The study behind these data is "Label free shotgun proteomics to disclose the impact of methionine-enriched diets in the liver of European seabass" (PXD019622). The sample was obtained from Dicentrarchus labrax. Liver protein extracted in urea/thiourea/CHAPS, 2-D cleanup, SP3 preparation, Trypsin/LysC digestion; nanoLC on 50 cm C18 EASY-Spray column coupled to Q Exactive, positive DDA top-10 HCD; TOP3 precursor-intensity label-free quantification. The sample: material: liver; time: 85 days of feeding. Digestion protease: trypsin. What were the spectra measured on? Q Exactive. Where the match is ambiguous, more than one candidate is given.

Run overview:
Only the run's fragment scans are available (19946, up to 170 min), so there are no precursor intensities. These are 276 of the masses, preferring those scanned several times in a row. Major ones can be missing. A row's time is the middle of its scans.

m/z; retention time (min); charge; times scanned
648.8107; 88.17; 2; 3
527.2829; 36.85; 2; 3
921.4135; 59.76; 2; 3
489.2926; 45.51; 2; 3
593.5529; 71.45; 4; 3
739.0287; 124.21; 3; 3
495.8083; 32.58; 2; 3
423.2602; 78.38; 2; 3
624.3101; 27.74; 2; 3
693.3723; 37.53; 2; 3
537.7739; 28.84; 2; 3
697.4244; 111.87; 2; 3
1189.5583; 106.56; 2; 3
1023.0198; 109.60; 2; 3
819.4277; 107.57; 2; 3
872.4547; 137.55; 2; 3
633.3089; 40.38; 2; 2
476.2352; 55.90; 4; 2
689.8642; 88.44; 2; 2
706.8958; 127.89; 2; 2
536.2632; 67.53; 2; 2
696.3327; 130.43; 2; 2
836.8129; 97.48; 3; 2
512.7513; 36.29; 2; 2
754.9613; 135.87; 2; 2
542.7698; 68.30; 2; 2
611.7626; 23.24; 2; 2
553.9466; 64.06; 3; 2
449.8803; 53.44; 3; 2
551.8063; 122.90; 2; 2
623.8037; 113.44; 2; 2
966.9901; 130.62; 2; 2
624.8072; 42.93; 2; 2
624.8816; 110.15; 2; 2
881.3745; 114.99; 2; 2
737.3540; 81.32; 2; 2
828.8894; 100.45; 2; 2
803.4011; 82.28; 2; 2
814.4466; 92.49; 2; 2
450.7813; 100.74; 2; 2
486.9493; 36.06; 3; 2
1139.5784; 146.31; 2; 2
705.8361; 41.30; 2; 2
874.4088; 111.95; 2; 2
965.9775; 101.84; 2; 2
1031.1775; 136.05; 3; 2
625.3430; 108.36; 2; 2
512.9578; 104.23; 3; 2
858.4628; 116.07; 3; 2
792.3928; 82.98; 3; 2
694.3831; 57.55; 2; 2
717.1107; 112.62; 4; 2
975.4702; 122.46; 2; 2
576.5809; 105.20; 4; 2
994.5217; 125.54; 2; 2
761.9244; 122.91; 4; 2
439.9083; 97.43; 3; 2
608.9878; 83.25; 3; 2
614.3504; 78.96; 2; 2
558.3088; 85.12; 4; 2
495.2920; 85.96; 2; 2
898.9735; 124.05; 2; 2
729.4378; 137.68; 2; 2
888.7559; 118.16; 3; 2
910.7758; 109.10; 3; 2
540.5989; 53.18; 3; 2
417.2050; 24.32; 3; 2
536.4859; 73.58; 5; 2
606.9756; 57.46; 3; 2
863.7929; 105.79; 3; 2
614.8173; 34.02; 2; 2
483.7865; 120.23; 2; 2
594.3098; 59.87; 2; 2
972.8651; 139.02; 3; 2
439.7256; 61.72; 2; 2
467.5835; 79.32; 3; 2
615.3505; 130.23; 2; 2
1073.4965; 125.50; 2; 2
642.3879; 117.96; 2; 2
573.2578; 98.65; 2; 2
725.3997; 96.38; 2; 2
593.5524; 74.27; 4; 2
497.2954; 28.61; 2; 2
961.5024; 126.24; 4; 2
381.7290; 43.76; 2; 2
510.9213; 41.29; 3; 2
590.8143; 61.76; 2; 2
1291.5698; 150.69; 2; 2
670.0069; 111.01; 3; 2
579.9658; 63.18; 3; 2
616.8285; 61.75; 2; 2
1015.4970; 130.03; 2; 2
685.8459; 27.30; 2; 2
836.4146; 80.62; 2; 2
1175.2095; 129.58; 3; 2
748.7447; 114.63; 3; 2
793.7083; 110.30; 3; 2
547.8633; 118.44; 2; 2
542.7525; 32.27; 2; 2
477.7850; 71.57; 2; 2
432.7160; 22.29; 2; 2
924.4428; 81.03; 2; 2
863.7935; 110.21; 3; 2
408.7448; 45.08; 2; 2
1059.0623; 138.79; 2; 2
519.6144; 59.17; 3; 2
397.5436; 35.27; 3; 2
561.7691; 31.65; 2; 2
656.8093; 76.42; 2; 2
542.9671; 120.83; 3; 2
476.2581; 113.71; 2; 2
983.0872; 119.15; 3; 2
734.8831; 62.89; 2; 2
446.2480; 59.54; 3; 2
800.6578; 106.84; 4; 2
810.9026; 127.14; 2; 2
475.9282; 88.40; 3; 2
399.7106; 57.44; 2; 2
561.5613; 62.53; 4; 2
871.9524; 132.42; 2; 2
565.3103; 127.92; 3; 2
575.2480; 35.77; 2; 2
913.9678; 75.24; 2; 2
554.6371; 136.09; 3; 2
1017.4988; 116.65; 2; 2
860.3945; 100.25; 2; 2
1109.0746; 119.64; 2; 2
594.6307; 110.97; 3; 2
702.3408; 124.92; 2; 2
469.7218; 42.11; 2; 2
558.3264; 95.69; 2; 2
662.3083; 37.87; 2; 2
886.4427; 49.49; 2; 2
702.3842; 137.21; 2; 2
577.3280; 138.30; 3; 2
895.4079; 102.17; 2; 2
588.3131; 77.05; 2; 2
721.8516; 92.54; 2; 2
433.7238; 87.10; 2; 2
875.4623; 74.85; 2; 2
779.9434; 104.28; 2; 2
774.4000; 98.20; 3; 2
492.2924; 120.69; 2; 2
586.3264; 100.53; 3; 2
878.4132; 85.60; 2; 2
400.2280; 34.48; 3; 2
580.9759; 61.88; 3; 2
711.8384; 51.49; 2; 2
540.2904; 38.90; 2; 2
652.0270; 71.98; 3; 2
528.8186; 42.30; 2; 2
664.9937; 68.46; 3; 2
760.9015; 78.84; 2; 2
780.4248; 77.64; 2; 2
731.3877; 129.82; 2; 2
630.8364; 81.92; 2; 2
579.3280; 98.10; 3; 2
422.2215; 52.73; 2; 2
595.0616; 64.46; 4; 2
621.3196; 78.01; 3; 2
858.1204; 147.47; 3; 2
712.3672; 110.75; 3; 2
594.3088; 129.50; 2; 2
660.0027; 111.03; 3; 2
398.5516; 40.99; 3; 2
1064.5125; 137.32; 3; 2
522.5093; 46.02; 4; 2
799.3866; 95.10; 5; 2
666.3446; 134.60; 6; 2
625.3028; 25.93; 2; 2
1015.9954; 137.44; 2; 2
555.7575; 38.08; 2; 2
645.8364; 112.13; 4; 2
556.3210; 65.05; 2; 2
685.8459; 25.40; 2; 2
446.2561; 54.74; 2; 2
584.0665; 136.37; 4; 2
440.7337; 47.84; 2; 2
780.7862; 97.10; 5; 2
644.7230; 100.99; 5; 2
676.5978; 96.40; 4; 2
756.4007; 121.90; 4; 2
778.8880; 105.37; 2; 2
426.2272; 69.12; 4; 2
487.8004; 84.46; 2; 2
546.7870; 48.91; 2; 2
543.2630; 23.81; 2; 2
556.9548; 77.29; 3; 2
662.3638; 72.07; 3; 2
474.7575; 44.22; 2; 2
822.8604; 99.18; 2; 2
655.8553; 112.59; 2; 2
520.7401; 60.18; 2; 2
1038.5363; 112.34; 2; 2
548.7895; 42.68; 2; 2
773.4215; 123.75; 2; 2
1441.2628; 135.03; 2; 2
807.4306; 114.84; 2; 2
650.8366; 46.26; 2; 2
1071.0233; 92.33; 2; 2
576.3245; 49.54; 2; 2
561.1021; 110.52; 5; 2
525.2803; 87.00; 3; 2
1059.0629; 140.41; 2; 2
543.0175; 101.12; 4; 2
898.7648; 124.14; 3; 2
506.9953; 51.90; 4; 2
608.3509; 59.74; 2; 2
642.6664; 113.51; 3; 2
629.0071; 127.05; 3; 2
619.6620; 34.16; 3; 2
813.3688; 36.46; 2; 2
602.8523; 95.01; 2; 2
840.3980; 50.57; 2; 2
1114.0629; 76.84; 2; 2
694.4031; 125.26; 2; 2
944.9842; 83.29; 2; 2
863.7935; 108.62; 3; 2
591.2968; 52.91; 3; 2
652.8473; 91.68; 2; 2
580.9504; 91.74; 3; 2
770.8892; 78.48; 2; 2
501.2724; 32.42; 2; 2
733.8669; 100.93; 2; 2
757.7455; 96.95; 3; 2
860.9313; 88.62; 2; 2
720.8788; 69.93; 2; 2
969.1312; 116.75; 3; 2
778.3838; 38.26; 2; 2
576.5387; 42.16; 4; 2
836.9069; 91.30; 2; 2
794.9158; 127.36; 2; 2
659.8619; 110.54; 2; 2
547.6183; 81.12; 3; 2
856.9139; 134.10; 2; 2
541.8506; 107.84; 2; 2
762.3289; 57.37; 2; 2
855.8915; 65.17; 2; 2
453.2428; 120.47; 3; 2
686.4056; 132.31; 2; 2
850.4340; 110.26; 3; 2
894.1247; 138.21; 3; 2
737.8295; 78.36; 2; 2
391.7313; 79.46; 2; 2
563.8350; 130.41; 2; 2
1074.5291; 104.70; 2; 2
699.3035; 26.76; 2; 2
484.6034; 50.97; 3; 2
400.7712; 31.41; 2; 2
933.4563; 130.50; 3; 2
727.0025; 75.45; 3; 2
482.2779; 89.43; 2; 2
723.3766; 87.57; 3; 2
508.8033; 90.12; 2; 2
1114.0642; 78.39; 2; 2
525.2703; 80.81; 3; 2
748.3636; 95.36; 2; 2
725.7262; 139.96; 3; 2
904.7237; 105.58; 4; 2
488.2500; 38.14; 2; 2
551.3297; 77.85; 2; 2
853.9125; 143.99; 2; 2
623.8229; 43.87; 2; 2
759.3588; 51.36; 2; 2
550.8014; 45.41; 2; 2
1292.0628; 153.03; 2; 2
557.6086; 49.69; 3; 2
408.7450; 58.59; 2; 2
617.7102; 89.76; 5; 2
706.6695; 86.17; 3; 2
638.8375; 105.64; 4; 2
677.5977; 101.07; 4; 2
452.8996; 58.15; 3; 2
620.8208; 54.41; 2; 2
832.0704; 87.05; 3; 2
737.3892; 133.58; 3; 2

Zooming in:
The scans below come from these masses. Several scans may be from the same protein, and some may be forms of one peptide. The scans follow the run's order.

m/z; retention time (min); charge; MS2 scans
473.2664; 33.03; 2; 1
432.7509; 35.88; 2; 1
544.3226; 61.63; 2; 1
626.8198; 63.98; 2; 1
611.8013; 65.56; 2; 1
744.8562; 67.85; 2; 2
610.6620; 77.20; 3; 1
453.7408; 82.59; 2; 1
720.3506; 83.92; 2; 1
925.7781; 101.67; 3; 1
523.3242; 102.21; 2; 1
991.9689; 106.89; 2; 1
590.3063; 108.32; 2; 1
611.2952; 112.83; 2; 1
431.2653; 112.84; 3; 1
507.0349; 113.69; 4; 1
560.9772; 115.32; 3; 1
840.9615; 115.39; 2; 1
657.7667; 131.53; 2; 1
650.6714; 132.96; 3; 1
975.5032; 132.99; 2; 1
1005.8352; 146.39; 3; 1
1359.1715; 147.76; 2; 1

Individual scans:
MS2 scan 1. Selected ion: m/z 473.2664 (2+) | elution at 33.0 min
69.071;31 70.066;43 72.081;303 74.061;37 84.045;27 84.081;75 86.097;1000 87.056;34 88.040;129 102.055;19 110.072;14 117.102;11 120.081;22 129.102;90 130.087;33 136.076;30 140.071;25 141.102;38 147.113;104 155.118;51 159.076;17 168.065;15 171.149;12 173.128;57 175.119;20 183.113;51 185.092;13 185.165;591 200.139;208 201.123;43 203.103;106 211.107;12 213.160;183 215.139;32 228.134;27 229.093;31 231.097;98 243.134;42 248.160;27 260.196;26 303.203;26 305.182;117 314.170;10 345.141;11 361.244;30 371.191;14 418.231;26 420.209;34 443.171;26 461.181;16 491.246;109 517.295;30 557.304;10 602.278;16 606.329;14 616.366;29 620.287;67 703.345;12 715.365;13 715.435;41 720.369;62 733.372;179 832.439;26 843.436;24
Peaks accounted for: y1 (147.113), y3 (303.203), y4 (418.231), y5 (517.295), y6 (616.366), y7 (715.435), b2 (231.097), y1-H2O (129.102), y1-NH3 (130.087), a1 (74.061), a2 (203.103), imm(V) (72.081), imm(E-H2O) (84.045), imm(K-NH3) (84.081), imm(D) (88.040), imm(E) (102.055)
Likeliest peptide: TEVVVDGVK - very high
Source protein: Complex I assembly factor ACAD9, mitochondrial (acad9, A0A8C4E509)

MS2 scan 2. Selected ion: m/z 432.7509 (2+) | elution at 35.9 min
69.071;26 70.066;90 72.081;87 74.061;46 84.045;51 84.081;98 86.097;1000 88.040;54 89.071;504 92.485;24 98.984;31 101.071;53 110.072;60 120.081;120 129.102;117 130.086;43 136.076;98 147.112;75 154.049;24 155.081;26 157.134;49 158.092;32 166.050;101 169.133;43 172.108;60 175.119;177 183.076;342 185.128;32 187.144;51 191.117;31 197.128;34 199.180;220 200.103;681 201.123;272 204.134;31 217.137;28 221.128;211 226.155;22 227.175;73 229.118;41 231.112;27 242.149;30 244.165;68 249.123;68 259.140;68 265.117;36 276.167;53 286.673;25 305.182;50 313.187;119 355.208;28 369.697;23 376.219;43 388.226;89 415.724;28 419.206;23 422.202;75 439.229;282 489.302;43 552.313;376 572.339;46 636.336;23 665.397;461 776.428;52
Peaks accounted for: y1 (175.119), y2 (276.167), y3 (439.229), y4 (552.313), y5 (665.397), b2 (200.103), b3 (313.187), y1-NH3 (158.092), y2-NH3 (259.140), y3-NH3 (422.202), y6-NH3 (776.428), y6-H2O(2+) (388.226), b2-NH3 (183.076), a2 (172.108), int(LI-CO) (199.180), int(LI) (227.175), int(QL) (242.149), int(YT) (265.117), imm(T) (74.061), imm(Q-NH3) (84.045), imm(L/I) (86.097), imm(Q) (101.071), imm(Y) (136.076)
Likeliest peptide: AQLIYTR - very high
Source protein: 40S ribosomal protein S25 (A0A8C4F0J1)

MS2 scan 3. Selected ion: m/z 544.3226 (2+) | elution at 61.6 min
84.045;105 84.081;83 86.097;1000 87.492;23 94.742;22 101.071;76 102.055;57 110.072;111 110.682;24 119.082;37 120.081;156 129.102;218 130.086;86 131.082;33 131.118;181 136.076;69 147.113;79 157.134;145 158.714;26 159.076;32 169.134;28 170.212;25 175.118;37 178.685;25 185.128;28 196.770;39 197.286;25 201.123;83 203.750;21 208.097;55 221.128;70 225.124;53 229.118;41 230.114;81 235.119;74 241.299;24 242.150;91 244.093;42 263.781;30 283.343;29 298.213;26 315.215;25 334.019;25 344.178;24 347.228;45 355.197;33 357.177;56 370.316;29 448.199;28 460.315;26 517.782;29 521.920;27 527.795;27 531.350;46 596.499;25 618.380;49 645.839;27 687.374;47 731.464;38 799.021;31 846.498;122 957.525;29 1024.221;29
Peaks accounted for: y1 (147.113), y3 (347.228), y4 (460.315), y5 (531.350), y6 (618.380), y7 (731.464), y8 (846.498), b2 (242.150), b3 (357.177), y1-H2O (129.102), y1-NH3 (130.086), y9-NH3 (957.525), b2-NH3 (225.124), imm(Q-NH3) (84.045), imm(K-NH3) (84.081), imm(L/I) (86.097), imm(Q) (101.071)
Likeliest peptide: LQDISAITVK - very high
Source protein: SKI2 subunit of superkiller complex (skic2, A0A8C4E8N0)

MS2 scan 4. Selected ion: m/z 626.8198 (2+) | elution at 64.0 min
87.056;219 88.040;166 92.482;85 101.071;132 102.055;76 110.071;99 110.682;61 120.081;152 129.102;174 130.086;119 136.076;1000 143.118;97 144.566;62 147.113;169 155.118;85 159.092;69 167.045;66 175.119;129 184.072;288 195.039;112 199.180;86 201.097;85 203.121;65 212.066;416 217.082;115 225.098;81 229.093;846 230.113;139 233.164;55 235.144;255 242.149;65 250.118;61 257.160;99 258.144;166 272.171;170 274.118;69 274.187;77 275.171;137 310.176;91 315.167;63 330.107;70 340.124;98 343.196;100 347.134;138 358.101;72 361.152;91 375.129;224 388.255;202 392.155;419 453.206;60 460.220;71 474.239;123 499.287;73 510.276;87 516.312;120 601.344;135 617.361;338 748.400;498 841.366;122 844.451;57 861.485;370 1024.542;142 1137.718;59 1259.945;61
Peaks accounted for: y1 (147.113), y2 (275.171), y3 (388.255), y4 (516.312), y5 (617.361), y6 (748.400), y7 (861.485), y8 (1024.542), b2 (229.093), b3 (392.155), y1-H2O (129.102), y1-NH3 (130.086), y2-H2O (257.160), y2-NH3 (258.144), y4-NH3 (499.287), y7-NH3 (844.451), b2-NH3 (212.066), b3-NH3 (375.129), a1 (87.056), a2 (201.097), int(TQ) (230.113), int(QL) (242.149), int(TQL) (343.196), int(MTQ) (361.152), int(LMTQ) (474.239), imm(Q) (101.071), imm(Y) (136.076)
Likeliest peptide: NNYLMTQLQK - very high
Source protein: Complex I assembly factor ACAD9, mitochondrial (acad9, A0A8C4E509)

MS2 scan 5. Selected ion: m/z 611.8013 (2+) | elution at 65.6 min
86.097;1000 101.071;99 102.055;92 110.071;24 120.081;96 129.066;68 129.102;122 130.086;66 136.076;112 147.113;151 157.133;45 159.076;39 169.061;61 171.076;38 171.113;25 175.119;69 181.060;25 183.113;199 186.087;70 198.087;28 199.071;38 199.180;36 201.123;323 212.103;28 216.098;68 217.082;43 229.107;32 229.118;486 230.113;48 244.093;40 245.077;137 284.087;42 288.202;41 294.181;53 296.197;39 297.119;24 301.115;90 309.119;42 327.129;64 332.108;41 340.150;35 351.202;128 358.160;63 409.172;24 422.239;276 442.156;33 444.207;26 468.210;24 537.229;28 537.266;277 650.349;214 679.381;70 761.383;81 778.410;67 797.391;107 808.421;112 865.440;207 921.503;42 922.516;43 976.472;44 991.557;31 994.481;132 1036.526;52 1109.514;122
Peaks accounted for: y1 (147.113), y2 (294.181), y3 (351.202), y4 (422.239), y5 (537.266), y6 (650.349), y7 (778.410), y8 (865.440), y9 (994.481), y10 (1109.514), b2 (229.118), b3 (358.160), y1-H2O (129.102), y1-NH3 (130.086), y7-NH3 (761.383), y9-H2O (976.472), b3-H2O (340.150), a2 (201.123), int(AG) (129.066), int(SQ-H2O) (198.087), int(ES-H2O) (199.071), int(SQ) (216.098), int(ES) (217.082), int(DAG) (244.093), int(DE) (245.077), int(DES) (332.108), int(SQID) (444.207), imm(L/I) (86.097), imm(Q) (101.071), imm(E) (102.055), imm(F) (120.081)
Likeliest peptide: LDESQIDAGFK - very high
Source protein: Calpain-1 catalytic subunit (capn1, A0A8C4HFM4)

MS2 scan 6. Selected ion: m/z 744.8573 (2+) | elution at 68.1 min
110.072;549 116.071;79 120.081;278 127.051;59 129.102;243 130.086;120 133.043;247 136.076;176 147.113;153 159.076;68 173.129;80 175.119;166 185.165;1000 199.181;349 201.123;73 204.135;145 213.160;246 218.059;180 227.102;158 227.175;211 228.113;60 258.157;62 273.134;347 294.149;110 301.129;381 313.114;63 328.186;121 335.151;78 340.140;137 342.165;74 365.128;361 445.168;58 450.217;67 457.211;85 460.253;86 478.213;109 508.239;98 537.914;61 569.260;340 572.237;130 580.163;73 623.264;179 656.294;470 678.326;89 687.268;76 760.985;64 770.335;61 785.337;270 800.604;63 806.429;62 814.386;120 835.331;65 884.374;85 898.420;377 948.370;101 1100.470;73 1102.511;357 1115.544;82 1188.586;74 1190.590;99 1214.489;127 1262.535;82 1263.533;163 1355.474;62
Peaks accounted for: y1 (175.119), y2 (335.151), y4 (569.260), y5 (656.294), y6 (785.337), y7 (898.420), y9 (1102.511), y10 (1262.535), b2 (227.175), y10-NH3(2+) (623.264), a2 (199.181), int(C[Carbamidomethyl]GF) (365.128), int(LC[Carbamidomethyl]GF) (478.213), imm(H) (110.072), imm(F) (120.081), imm(C(cam)) (133.043)
Likeliest peptide: LLC[Carbamidomethyl]GFLESPHC[Carbamidomethyl]R - very high
Source protein: NACHT, LRR and PYD domains-containing protein 12 (A0A8C4HEG7)
Likely co-fragmented peptide: LVDSQNFDDYM[Oxidation]K, charge 2, m/z 745.83; its peaks: y1 (147.113), b2 (213.160), y2 (294.149), b3 (328.186), y3 (457.211), y4 (572.237), y5 (687.268)

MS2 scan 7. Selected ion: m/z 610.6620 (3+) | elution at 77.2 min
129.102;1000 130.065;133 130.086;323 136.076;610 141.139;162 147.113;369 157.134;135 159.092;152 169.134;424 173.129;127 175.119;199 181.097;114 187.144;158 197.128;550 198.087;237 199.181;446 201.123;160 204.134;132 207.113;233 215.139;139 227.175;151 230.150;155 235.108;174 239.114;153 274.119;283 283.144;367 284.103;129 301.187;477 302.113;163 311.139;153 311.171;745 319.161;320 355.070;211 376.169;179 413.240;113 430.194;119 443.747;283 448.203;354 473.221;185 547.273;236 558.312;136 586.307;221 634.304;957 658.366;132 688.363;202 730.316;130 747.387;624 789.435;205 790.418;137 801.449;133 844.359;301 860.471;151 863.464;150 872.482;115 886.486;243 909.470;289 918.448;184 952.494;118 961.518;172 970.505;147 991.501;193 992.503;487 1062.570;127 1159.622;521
Peaks accounted for: no ion series assigned
Likeliest peptide: unknown

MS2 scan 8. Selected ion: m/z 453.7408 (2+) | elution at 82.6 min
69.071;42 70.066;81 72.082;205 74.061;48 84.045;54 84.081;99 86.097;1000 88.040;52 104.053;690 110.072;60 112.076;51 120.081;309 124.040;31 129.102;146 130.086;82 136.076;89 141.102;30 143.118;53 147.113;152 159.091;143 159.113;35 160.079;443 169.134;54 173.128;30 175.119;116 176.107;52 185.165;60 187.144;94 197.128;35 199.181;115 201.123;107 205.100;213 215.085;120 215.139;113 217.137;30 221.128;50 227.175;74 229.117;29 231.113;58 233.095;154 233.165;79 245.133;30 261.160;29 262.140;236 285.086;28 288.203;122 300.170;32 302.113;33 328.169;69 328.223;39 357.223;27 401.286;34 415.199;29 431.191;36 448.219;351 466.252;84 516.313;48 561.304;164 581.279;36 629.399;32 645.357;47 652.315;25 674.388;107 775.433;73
Peaks accounted for: y1 (147.113), y2 (262.140), y3 (448.219), y4 (561.304), y5 (674.388), y6 (775.433), b2 (233.095), y1-H2O (129.102), y1-NH3 (130.086), y3-NH3 (431.191), b2-H2O (215.085), b3-H2O (328.169), a2 (205.100), int(TL-CO) (187.144), int(TL-H2O) (197.128), int(LI-CO) (199.181), int(TL) (215.139), int(LI) (227.175), int(IW) (300.170), int(WD) (302.113), int(TLI) (328.223), int(IWD) (415.199), imm(T) (74.061), imm(K-NH3) (84.081), imm(L/I) (86.097), imm(D) (88.040), imm(M) (104.053), imm(W) (159.091)
Likeliest peptide: MTLIWDK - very high
Source protein: Dihydropyrimidinase like 3 (dpysl3, A0A8C4HKY2)

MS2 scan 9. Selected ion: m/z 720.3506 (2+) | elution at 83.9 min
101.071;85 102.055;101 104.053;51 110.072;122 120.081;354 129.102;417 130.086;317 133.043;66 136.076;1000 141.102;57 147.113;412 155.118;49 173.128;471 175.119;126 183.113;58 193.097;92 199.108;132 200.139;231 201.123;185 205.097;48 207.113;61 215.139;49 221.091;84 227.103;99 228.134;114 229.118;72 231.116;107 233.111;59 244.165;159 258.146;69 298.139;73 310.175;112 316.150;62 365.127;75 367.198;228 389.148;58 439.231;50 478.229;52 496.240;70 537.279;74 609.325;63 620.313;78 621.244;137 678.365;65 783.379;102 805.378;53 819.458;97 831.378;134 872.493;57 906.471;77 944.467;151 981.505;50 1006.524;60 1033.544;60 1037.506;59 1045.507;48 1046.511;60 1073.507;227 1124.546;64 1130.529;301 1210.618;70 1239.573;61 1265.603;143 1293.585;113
Peaks accounted for: y1 (147.113), y6 (678.365), y8 (906.471), y10 (1124.546), y11 (1239.573), b2 (201.123), b3 (316.150), b12 (1293.585), y1-H2O (129.102), y1-NH3 (130.086), y2-H2O (258.146), b2-H2O (183.113), b3-H2O (298.139), a2 (173.128), imm(E) (102.055), imm(M) (104.053)
Likeliest peptide: SLDSMDLTTSIEK - very high
Source protein: SKI2 subunit of superkiller complex (skic2, A0A8C4E8N0)

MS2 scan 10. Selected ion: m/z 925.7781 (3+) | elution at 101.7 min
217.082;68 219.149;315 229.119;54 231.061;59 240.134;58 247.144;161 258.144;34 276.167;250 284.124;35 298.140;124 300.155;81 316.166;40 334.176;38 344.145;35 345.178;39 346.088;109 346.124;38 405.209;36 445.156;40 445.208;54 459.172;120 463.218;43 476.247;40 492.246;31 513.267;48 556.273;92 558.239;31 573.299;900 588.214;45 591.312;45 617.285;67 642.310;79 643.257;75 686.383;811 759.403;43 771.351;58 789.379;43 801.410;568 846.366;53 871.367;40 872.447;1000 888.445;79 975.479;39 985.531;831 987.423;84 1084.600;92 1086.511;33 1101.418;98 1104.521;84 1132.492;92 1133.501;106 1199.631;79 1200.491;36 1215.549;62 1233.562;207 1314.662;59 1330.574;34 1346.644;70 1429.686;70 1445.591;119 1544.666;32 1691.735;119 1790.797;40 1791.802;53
Peaks accounted for: y2 (276.167), y3 (405.209), y4 (476.247), y5 (573.299), y6 (686.383), y7 (801.410), y8 (872.447), y9 (985.531), y10 (1084.600), y11 (1199.631), y12 (1314.662), y13 (1429.686), b2 (247.144), b3 (334.176), b4 (463.218), b5 (591.312), b7 (759.403), b8 (888.445), b9 (975.479), b10 (1104.521), b11 (1233.562), b11(2+) (617.285), b12 (1346.644), b15 (1691.735), b15(2+) (846.366), b16 (1790.797), y5-NH3 (556.273), b3-H2O (316.166), b4-H2O (445.208), b10-H2O (1086.511), b11-H2O (1215.549), a2 (219.149), int(SE) (217.082), int(LD) (229.119), int(DD) (231.061), int(EK-H2O) (240.134), int(EK) (258.144), int(PAE) (298.140), int(IAD) (300.155), int(LDD) (344.145), int(SEK) (345.178), int(DDD) (346.088), int(ESE) (346.124), int(DDDV) (445.156), int(LDDD) (459.172), int(FSEK) (492.246), int(PAESEE) (643.257), b16+i (1791.802)
Likeliest peptide: VFSEKPAESEELDDDVIADLPAETR - very high
Source protein: Calpain-1 catalytic subunit (capn1, A0A8C4HFM4)

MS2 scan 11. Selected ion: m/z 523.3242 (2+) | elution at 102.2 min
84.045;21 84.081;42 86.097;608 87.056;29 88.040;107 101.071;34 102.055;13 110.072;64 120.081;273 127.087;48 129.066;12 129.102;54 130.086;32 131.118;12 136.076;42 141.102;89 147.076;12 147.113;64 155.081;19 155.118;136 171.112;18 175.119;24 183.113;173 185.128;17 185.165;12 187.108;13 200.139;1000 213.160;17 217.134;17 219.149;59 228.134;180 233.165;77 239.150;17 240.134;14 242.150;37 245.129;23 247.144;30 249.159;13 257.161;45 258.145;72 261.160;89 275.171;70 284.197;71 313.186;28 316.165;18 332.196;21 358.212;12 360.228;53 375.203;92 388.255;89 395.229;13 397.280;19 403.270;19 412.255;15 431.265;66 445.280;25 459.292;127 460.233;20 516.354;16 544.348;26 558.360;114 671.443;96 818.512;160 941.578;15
Peaks accounted for: y1 (147.113), y2 (275.171), y3 (388.255), y4 (459.292), y5 (558.360), y6 (671.443), y7 (818.512), b2 (228.134), b3 (375.203), y1-H2O (129.102), y1-NH3 (130.086), y2-H2O (257.161), y2-NH3 (258.145), a1 (87.056), a2 (200.139), int(VA) (171.112), int(AL) (185.128), int(LV-CO) (185.165), int(LV) (213.160), int(IF-CO) (233.165), int(LQ) (242.150), int(IF) (261.160), int(LVA) (284.197), int(ALQ) (313.186), int(FLV) (360.228), int(LVAL) (397.280), int(VALQ) (412.255), int(FLVA) (431.265), imm(Q-NH3) (84.045), imm(K-NH3) (84.081), imm(L/I) (86.097), imm(Q) (101.071), imm(F) (120.081)
Likeliest peptide: NIFLVALQK - very high
Source protein: Signal peptidase complex subunit 2 (A0A8P4KD17)

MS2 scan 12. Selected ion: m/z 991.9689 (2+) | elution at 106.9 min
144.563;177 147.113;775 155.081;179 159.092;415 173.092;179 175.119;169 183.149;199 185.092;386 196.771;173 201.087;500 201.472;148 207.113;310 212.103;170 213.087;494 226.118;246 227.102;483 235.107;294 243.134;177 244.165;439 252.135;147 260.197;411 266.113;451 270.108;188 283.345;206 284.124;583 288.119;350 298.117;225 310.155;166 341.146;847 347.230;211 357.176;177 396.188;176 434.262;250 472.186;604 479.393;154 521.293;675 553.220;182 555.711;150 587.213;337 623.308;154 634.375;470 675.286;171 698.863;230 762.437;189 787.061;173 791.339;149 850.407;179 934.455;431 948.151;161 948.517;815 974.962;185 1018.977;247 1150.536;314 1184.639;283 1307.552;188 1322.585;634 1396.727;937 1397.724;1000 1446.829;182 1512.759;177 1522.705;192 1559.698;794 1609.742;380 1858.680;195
Peaks accounted for: y1 (147.113), y2 (260.197), y3 (347.230), y4 (434.262), y5 (521.293), y6 (634.375), y7 (762.437), y8 (948.517), y10 (1184.639), y12 (1396.727), y12(2+) (698.863), y15(2+) (850.407), y17(2+) (934.455), b2 (213.087), b3 (284.124), b4 (341.146), b5 (472.186), b6 (587.213), b12(2+) (675.286), b3-H2O (266.113), a2 (185.092), int(PAG) (226.118), imm(W) (159.092), y12+i (1397.724)
Likeliest peptide: DPAGMDPDHVWQLSSSLK - very high
Source protein: Signal peptidase complex subunit 2 (A0A8P4KD17)

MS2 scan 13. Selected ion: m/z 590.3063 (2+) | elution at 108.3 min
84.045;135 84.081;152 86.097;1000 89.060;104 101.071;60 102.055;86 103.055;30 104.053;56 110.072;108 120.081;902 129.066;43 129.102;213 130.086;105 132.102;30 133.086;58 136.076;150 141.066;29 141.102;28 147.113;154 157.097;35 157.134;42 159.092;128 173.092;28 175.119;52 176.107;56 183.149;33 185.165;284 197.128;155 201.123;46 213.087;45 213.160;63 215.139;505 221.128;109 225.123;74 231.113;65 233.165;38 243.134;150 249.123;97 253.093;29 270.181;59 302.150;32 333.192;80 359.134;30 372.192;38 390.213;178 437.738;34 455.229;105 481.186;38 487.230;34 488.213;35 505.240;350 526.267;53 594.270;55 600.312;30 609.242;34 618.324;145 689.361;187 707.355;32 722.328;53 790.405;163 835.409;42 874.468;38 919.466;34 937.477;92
Peaks accounted for: y1 (147.113), y2 (333.192), y3 (390.213), y4 (505.240), y5 (618.324), y6 (689.361), y8 (937.477), b2 (243.134), b7 (790.405), y1-H2O (129.102), y1-NH3 (130.086), y4-H2O (487.230), y4-NH3 (488.213), y8-H2O (919.466), b2-H2O (225.123), b3-H2O (372.192), a1 (102.055), a2 (215.139), int(TA) (173.092), int(FT-CO) (221.128), int(FT-H2O) (231.113), int(FT) (249.123), int(N[Deamidated]GW) (359.134), imm(E-H2O) (84.045), imm(K-NH3) (84.081), imm(L/I) (86.097), imm(F) (120.081), imm(W) (159.092)
Likeliest peptide: ELFTALN[Deamidated]GWK - very high
Source protein: Grancalcin (gca, A0A8P4KTW0)

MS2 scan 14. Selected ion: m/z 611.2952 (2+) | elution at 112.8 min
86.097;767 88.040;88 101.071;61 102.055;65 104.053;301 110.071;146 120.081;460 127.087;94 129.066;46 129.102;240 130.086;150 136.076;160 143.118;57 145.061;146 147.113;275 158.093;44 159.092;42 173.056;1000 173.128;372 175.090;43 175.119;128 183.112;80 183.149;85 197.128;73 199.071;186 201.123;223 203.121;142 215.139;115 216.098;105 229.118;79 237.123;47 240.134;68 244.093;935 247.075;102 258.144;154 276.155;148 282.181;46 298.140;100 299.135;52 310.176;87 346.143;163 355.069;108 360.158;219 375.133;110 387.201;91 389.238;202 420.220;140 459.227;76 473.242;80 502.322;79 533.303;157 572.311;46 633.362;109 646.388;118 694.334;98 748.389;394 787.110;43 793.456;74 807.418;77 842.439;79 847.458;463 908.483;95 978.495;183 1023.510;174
Peaks accounted for: y1 (147.113), y2 (276.155), y3 (389.238), y4 (502.322), y5 (633.362), y6 (748.389), y7 (847.458), y8 (978.495), b2 (173.056), b3 (244.093), b4 (375.133), y1-H2O (129.102), y1-NH3 (130.086), y2-H2O (258.144), a1 (88.040), a2 (145.061), a3 (216.098), int(GA-CO) (101.071), int(GA) (129.066), int(DM) (247.075), int(MVD) (346.143), int(DML) (360.158), int(VDML) (459.227), int(DMLL) (473.242), imm(L/I) (86.097), imm(E) (102.055), imm(M) (104.053)
Likeliest peptide: DGAMVDMLLEK - very high
Source protein: Flotillin (A0A8C4DMV7)

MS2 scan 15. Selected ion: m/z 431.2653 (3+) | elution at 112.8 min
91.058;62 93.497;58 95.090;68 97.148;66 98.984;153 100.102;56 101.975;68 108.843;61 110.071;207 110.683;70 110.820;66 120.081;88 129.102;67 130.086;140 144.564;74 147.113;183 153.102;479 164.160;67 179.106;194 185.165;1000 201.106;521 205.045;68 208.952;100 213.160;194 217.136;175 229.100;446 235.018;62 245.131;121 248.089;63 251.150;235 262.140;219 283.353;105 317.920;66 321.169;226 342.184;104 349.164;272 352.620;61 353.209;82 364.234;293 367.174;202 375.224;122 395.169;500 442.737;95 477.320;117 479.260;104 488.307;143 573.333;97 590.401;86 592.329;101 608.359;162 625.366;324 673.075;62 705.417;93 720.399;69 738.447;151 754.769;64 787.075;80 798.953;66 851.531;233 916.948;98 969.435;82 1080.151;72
Peaks accounted for: y1 (147.113), y2 (262.140), y3 (375.224), y4 (488.307), y5 (625.366), y6 (738.447), y7 (851.531), b2 (213.160), y1-H2O (129.102), y1-NH3 (130.086), a2 (185.165), int(PMI) (342.184), int(IIH) (364.234), int(IIHL) (477.320), int(HLLD) (479.260), int(PMIIH) (592.329), imm(H) (110.071)
Likeliest peptide: LVPMIIHLLDK - very high
Source protein: Importin subunit alpha (A0A8P4G1M5)

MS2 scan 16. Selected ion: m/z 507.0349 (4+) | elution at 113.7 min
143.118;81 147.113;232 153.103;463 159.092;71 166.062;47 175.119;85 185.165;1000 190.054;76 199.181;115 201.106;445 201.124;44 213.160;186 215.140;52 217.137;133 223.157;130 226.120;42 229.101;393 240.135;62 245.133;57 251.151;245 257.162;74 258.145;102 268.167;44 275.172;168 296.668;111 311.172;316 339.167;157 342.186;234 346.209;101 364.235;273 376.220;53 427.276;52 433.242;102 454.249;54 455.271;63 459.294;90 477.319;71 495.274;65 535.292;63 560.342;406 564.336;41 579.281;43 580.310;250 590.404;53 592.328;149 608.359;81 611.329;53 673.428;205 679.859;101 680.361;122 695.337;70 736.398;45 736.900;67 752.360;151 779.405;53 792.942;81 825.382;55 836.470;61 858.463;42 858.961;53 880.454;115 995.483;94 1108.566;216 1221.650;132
Against scan 15, the neutral mass is about 733.34 Da heavier. Recurring here: that scan's b2 and y1. Moved by the same mass: scan 15's y2 to 995.483 (y9 here), y3 to 1108.566 (y10 here), y4 to 1221.650 (y11 here).
Peaks accounted for: y1 (147.113), y2 (275.172), y3 (376.220), y4 (433.242), y5 (580.310), y6 (695.337), y7 (752.360), y8 (880.454), y9 (995.483), y10 (1108.566), y11 (1221.650), y11(2+) (611.329), y12(2+) (679.859), y13(2+) (736.398), y14(2+) (792.942), y15(2+) (858.463), b2 (213.160), y2-H2O (257.162), y2-NH3 (258.145), y6-H2O(2+) (339.167), b10-H2O(2+) (564.336), a2 (185.165), int(PMI) (342.186), int(IIH) (364.235), int(PMII) (455.271), int(IIHL) (477.319), int(MIIH) (495.274), int(PMIIH) (592.328), y12(2+)+i (680.361), y13(2+)+i (736.900), y15(2+)+i (858.961)
Likeliest peptide: LVPMIIHLLDKGDFGTQK - very high
Source protein: Importin subunit alpha (A0A8P4G1M5)

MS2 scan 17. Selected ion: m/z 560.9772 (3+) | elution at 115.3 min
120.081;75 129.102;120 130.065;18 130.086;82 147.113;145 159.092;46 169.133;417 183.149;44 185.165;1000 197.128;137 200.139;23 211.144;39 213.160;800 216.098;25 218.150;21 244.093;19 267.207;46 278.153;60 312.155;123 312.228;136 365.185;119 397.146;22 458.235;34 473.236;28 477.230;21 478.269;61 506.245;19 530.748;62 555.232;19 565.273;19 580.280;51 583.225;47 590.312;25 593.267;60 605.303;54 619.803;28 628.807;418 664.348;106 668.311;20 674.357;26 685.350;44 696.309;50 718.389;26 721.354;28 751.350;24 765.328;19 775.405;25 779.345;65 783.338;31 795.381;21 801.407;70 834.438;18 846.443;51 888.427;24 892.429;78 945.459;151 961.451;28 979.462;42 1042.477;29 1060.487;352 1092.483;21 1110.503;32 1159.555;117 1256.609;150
Peaks accounted for: y1 (147.113), y2 (278.153), y3 (365.185), y4 (478.269), y5 (664.348), y6 (801.407), y8 (945.459), y8(2+) (473.236), y9 (1060.487), y9(2+) (530.748), y10 (1159.555), y10(2+) (580.280), y11 (1256.609), y11(2+) (628.807), y12(2+) (685.350), b2 (213.160), b3 (312.228), y1-H2O (129.102), y1-NH3 (130.086), y9-H2O (1042.477), y11-H2O(2+) (619.803), a2 (185.165), int(PV-CO) (169.133), int(LP-CO) (183.149), int(PV) (197.128), int(LP) (211.144), int(PVD) (312.155), int(DGSH) (397.146), int(PVDGSH) (593.267), imm(W) (159.092)
Likeliest peptide: VLVLPVDGSHWLSMK - very high
Source protein: UDP-glucuronosyltransferase (LOC127365858, A0A8C4HYC9)
Likely co-fragmented peptide: SRVDFLQLMIDSQK, charge 3, m/z 560.63; its peaks: b4 (458.235), y4 (477.230), y5 (590.312), b5 (605.303), b6 (718.389), y6 (721.354), y7 (834.438), b7 (846.443)

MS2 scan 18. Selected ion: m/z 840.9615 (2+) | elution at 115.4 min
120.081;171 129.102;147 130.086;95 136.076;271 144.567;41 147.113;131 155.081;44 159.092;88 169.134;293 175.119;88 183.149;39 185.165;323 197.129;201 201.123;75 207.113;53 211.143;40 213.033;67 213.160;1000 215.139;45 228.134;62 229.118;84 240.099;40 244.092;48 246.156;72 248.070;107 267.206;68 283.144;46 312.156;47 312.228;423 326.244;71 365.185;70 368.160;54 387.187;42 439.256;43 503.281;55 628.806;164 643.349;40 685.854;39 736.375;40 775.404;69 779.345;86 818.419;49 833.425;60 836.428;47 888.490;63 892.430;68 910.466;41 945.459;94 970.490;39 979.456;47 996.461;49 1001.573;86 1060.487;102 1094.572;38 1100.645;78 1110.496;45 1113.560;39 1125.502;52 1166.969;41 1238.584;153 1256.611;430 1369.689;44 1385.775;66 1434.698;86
Same neutral mass as scan 17, in a different charge state and at about the same time. The peaks in common include scan 17's b2, b3, y1, y3, y8, y9, y11 and y11(2+).
Peaks accounted for: y1 (147.113), y3 (365.185), y8 (945.459), y9 (1060.487), y11 (1256.611), y11(2+) (628.806), y12 (1369.689), b2 (213.160), b3 (312.228), y1-H2O (129.102), y1-NH3 (130.086), a2 (185.165), int(PV-CO) (169.134), int(LP-CO) (183.149), int(PV) (197.129), int(LS) (201.123), int(LP) (211.143), int(PVD) (312.156), int(LVL) (326.244), imm(W) (159.092)
Likeliest peptide: VLVLPVDGSHWLSMK - very high
Source protein: UDP-glucuronosyltransferase (LOC127365858, A0A8C4HYC9)

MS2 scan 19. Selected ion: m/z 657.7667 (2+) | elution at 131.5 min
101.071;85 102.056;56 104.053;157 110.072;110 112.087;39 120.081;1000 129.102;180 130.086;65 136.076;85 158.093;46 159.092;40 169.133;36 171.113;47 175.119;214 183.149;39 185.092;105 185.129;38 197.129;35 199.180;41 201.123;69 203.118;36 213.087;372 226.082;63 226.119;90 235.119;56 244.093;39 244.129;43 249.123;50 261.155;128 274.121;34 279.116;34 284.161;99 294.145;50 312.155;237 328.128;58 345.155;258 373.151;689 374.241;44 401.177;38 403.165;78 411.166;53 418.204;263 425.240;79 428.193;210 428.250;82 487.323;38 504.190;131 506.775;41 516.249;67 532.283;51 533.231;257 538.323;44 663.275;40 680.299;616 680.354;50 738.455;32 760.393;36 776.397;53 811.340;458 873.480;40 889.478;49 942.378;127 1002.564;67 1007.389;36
Peaks accounted for: y1 (175.119), y3 (418.204), y4 (533.231), y5 (680.299), y6 (811.340), y7 (942.378), b2 (226.082), b3 (373.151), b4 (504.190), y1-NH3 (158.093), y3-NH3 (401.177), y5-NH3 (663.275), a3 (345.155), int(DQ) (244.093), int(FM) (279.116), imm(Q) (101.071), imm(M) (104.053), imm(R-NH3) (112.087), imm(F) (120.081)
Likeliest peptide: [Gln->pyro-Glu]-QNFMMFDQDR - very high
Source protein: Grancalcin (gca, A0A8P4KTW0)

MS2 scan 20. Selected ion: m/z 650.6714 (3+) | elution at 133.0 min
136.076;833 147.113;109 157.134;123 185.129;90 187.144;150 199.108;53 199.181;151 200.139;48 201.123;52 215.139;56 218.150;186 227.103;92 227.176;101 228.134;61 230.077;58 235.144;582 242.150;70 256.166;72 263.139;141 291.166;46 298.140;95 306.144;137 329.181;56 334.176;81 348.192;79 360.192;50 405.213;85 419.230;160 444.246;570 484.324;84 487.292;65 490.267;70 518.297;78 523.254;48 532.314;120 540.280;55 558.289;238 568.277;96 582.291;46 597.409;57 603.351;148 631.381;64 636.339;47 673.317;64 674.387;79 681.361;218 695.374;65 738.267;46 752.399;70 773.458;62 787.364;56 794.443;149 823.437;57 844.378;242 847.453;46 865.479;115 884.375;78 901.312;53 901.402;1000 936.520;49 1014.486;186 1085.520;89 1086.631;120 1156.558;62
Peaks accounted for: y1 (147.113), y2 (218.150), y4 (444.246), y5 (558.289), y6 (673.317), y7 (787.364), y8 (844.378), y9 (901.402), y10 (1014.486), y11 (1085.520), y12 (1156.558), b2 (263.139), b3 (334.176), b4 (405.213), b5 (568.277), b6 (681.361), b7 (794.443), b8 (865.479), b9 (936.520), y2-H2O (200.139), y2-NH3 (201.123), y3-H2O (329.181), y5-H2O (540.280), y9-NH3 (884.375), a2 (235.144), int(LA-CO) (157.134), int(LA) (185.129), int(PE-CO) (199.108), int(LL-CO) (199.181), int(PE) (227.103), int(LL) (227.176), int(LGG) (228.134), int(ND) (230.077), int(VAA) (242.150), int(LAA) (256.166), int(PEA) (298.140), int(AAY) (306.144), int(AYL) (348.192), int(AAYL) (419.230), imm(Y) (136.076)
Likeliest peptide: YVAAYLLAALGGNDNPEAK - very high
Source protein: Large ribosomal subunit protein P2 (A0A8C4NVS8)

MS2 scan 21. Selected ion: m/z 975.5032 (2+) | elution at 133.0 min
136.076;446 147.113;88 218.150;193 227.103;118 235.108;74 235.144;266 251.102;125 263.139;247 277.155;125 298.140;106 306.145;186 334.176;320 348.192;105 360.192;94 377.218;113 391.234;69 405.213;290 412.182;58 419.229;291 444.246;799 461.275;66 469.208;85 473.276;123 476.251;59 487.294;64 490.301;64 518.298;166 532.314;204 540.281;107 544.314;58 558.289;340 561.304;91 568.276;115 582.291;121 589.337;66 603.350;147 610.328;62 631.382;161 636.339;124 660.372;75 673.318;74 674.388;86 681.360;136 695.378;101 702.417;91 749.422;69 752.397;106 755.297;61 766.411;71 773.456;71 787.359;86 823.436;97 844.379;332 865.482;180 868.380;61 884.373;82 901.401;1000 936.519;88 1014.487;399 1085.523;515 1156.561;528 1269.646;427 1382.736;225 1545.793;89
Same neutral mass as scan 20, at another charge and at about the same time. Recurring here: that scan's y5, y6, y7, y8, y9, y10, y11 and y12.
Peaks accounted for: y1 (147.113), y2 (218.150), y4 (444.246), y5 (558.289), y6 (673.318), y7 (787.359), y8 (844.379), y9 (901.401), y10 (1014.487), y11 (1085.523), y12 (1156.561), y13 (1269.646), y14 (1382.736), y15 (1545.793), b2 (263.139), b3 (334.176), b4 (405.213), b5 (568.276), b6 (681.360), b8 (865.482), b9 (936.519), y5-H2O (540.281), y9-NH3 (884.373), a2 (235.144), a4 (377.218), int(PE) (227.103), int(AY) (235.108), int(YL) (277.155), int(PEA) (298.140), int(AAY) (306.145), int(AYL) (348.192), int(NPEA) (412.182), int(AAYL) (419.229), int(AYLL) (461.275), imm(Y) (136.076)
Likeliest peptide: YVAAYLLAALGGNDNPEAK - very high
Source protein: Large ribosomal subunit protein P2 (A0A8C4NVS8)

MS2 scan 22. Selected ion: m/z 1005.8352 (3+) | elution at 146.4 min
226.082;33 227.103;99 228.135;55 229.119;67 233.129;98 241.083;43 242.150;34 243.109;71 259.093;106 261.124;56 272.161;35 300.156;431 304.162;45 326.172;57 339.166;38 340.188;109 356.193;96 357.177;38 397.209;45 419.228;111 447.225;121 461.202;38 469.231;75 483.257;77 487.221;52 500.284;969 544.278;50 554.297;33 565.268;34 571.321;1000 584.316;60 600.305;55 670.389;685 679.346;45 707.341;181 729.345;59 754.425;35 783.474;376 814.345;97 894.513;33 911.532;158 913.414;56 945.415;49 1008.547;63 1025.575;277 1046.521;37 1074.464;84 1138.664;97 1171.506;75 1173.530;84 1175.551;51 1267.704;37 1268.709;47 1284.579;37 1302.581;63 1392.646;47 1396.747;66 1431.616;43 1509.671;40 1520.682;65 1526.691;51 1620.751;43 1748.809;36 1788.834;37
Peaks accounted for: y2 (304.162), y4 (500.284), y5 (571.321), y6 (670.389), y7 (783.474), y8 (911.532), y9 (1025.575), y10 (1138.664), y11 (1267.704), y12 (1396.747), b3 (300.156), b4 (447.225), b5 (544.278), b6 (707.341), b9 (1046.521), b13 (1520.682), b15 (1748.809), y4-NH3 (483.257), y5-NH3 (554.297), y8-NH3 (894.513), y9-NH3 (1008.547), a3 (272.161), a4 (419.228), a6 (679.346), int(PE) (227.103), int(LN) (228.135), int(EV) (229.119), int(PY-CO) (233.129), int(EE-H2O) (241.083), int(QL) (242.150), int(NQ) (243.109), int(EE) (259.093), int(PY) (261.124), int(PVE) (326.172), int(ELN-H2O) (339.166), int(PEI) (340.188), int(LNQ) (356.193), int(ELN) (357.177), int(APVE) (397.209), int(PEIE) (469.231), int(PYPE) (487.221), int(PYPEI) (600.305), int(PYPEIE) (729.345), y11+i (1268.709)
Likeliest peptide: AEVFPYPEIESEEVEELNQLVAPVER - very high
Source protein: Complex I assembly factor ACAD9, mitochondrial (acad9, A0A8C4E509)

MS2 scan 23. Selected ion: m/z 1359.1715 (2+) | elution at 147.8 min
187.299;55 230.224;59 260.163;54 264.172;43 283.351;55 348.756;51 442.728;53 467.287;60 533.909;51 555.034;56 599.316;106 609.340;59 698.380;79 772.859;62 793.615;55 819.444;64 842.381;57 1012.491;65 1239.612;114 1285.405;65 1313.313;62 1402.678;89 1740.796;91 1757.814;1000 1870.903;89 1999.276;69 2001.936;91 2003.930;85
Peaks accounted for: y7 (842.381), y9 (1012.491), y12 (1239.612), y13 (1402.678), y16 (1757.814), y17 (1870.903), y18 (2001.936), y16-NH3 (1740.796), b6-H2O (599.316), b7-H2O (698.380)
Likeliest peptide: ELGLFGVMIPEEYGGLGLSNTMYAR - high
Source protein: Complex I assembly factor ACAD9, mitochondrial (acad9, A0A8C4E509)

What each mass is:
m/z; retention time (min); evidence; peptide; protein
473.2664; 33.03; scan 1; TEVVVDGVK; acad9
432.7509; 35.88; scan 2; AQLIYTR; 40S ribosomal protein S25 (A0A8C4F0J1)
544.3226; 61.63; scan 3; LQDISAITVK; skic2
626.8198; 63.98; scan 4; NNYLMTQLQK; acad9
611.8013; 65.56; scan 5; LDESQIDAGFK; capn1
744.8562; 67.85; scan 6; LLC[Carbamidomethyl]GFLESPHC[Carbamidomethyl]R; NACHT, LRR and PYD domains-containing protein 12 (A0A8C4HEG7)
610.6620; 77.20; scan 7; unlabelled; -
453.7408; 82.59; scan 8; MTLIWDK; dpysl3
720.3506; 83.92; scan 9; SLDSMDLTTSIEK; skic2
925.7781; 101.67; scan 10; VFSEKPAESEELDDDVIADLPAETR; capn1
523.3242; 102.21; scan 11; NIFLVALQK; Signal peptidase complex subunit 2 (A0A8P4KD17)
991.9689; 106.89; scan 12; DPAGMDPDHVWQLSSSLK; Signal peptidase complex subunit 2 (A0A8P4KD17)
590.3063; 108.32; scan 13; ELFTALN[Deamidated]GWK; gca
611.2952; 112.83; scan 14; DGAMVDMLLEK; Flotillin (A0A8C4DMV7)
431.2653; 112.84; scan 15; LVPMIIHLLDK; Importin subunit alpha (A0A8P4G1M5)
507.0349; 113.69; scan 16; LVPMIIHLLDKGDFGTQK; Importin subunit alpha (A0A8P4G1M5)
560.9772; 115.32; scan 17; VLVLPVDGSHWLSMK; UDP-glucuronosyltransferase (A0A8C4HYC9)
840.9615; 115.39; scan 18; VLVLPVDGSHWLSMK; UDP-glucuronosyltransferase (A0A8C4HYC9)
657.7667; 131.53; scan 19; [Gln->pyro-Glu]-QNFMMFDQDR; gca
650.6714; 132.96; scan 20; YVAAYLLAALGGNDNPEAK; Large ribosomal subunit protein P2 (A0A8C4NVS8)
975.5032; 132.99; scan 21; YVAAYLLAALGGNDNPEAK; Large ribosomal subunit protein P2 (A0A8C4NVS8)
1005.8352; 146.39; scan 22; AEVFPYPEIESEEVEELNQLVAPVER; acad9
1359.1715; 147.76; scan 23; ELGLFGVMIPEEYGGLGLSNTMYAR; acad9

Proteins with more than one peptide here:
- Scans 1, 4, 22 and 23: 4 peptides of Complex I assembly factor ACAD9, mitochondrial (acad9, A0A8C4E509). These scans cover residues 68-93, 120-144, 246-254 and 595-604 of its 637 residues.
- Scans 3 and 9: 2 peptides of SKI2 subunit of superkiller complex (skic2, A0A8C4E8N0). These scans cover residues 591-603 and 922-931 of its 1246 residues.
- Scans 5 and 10: 2 peptides of Calpain-1 catalytic subunit (capn1, A0A8C4HFM4). These scans cover residues 506-541 of its 748 residues.
- Scans 11 and 12: 2 peptides of Signal peptidase complex subunit 2 (A0A8P4KD17). These scans cover residues 132-158 of its 220 residues.
- Scans 13 and 19: 2 peptides of Grancalcin (gca, A0A8P4KTW0). These scans cover residues 145-164 of its 246 residues.
- Scans 15 and 16: 2 peptides of Importin subunit alpha (A0A8P4G1M5). These scans cover residues 349-366 of its 500 residues.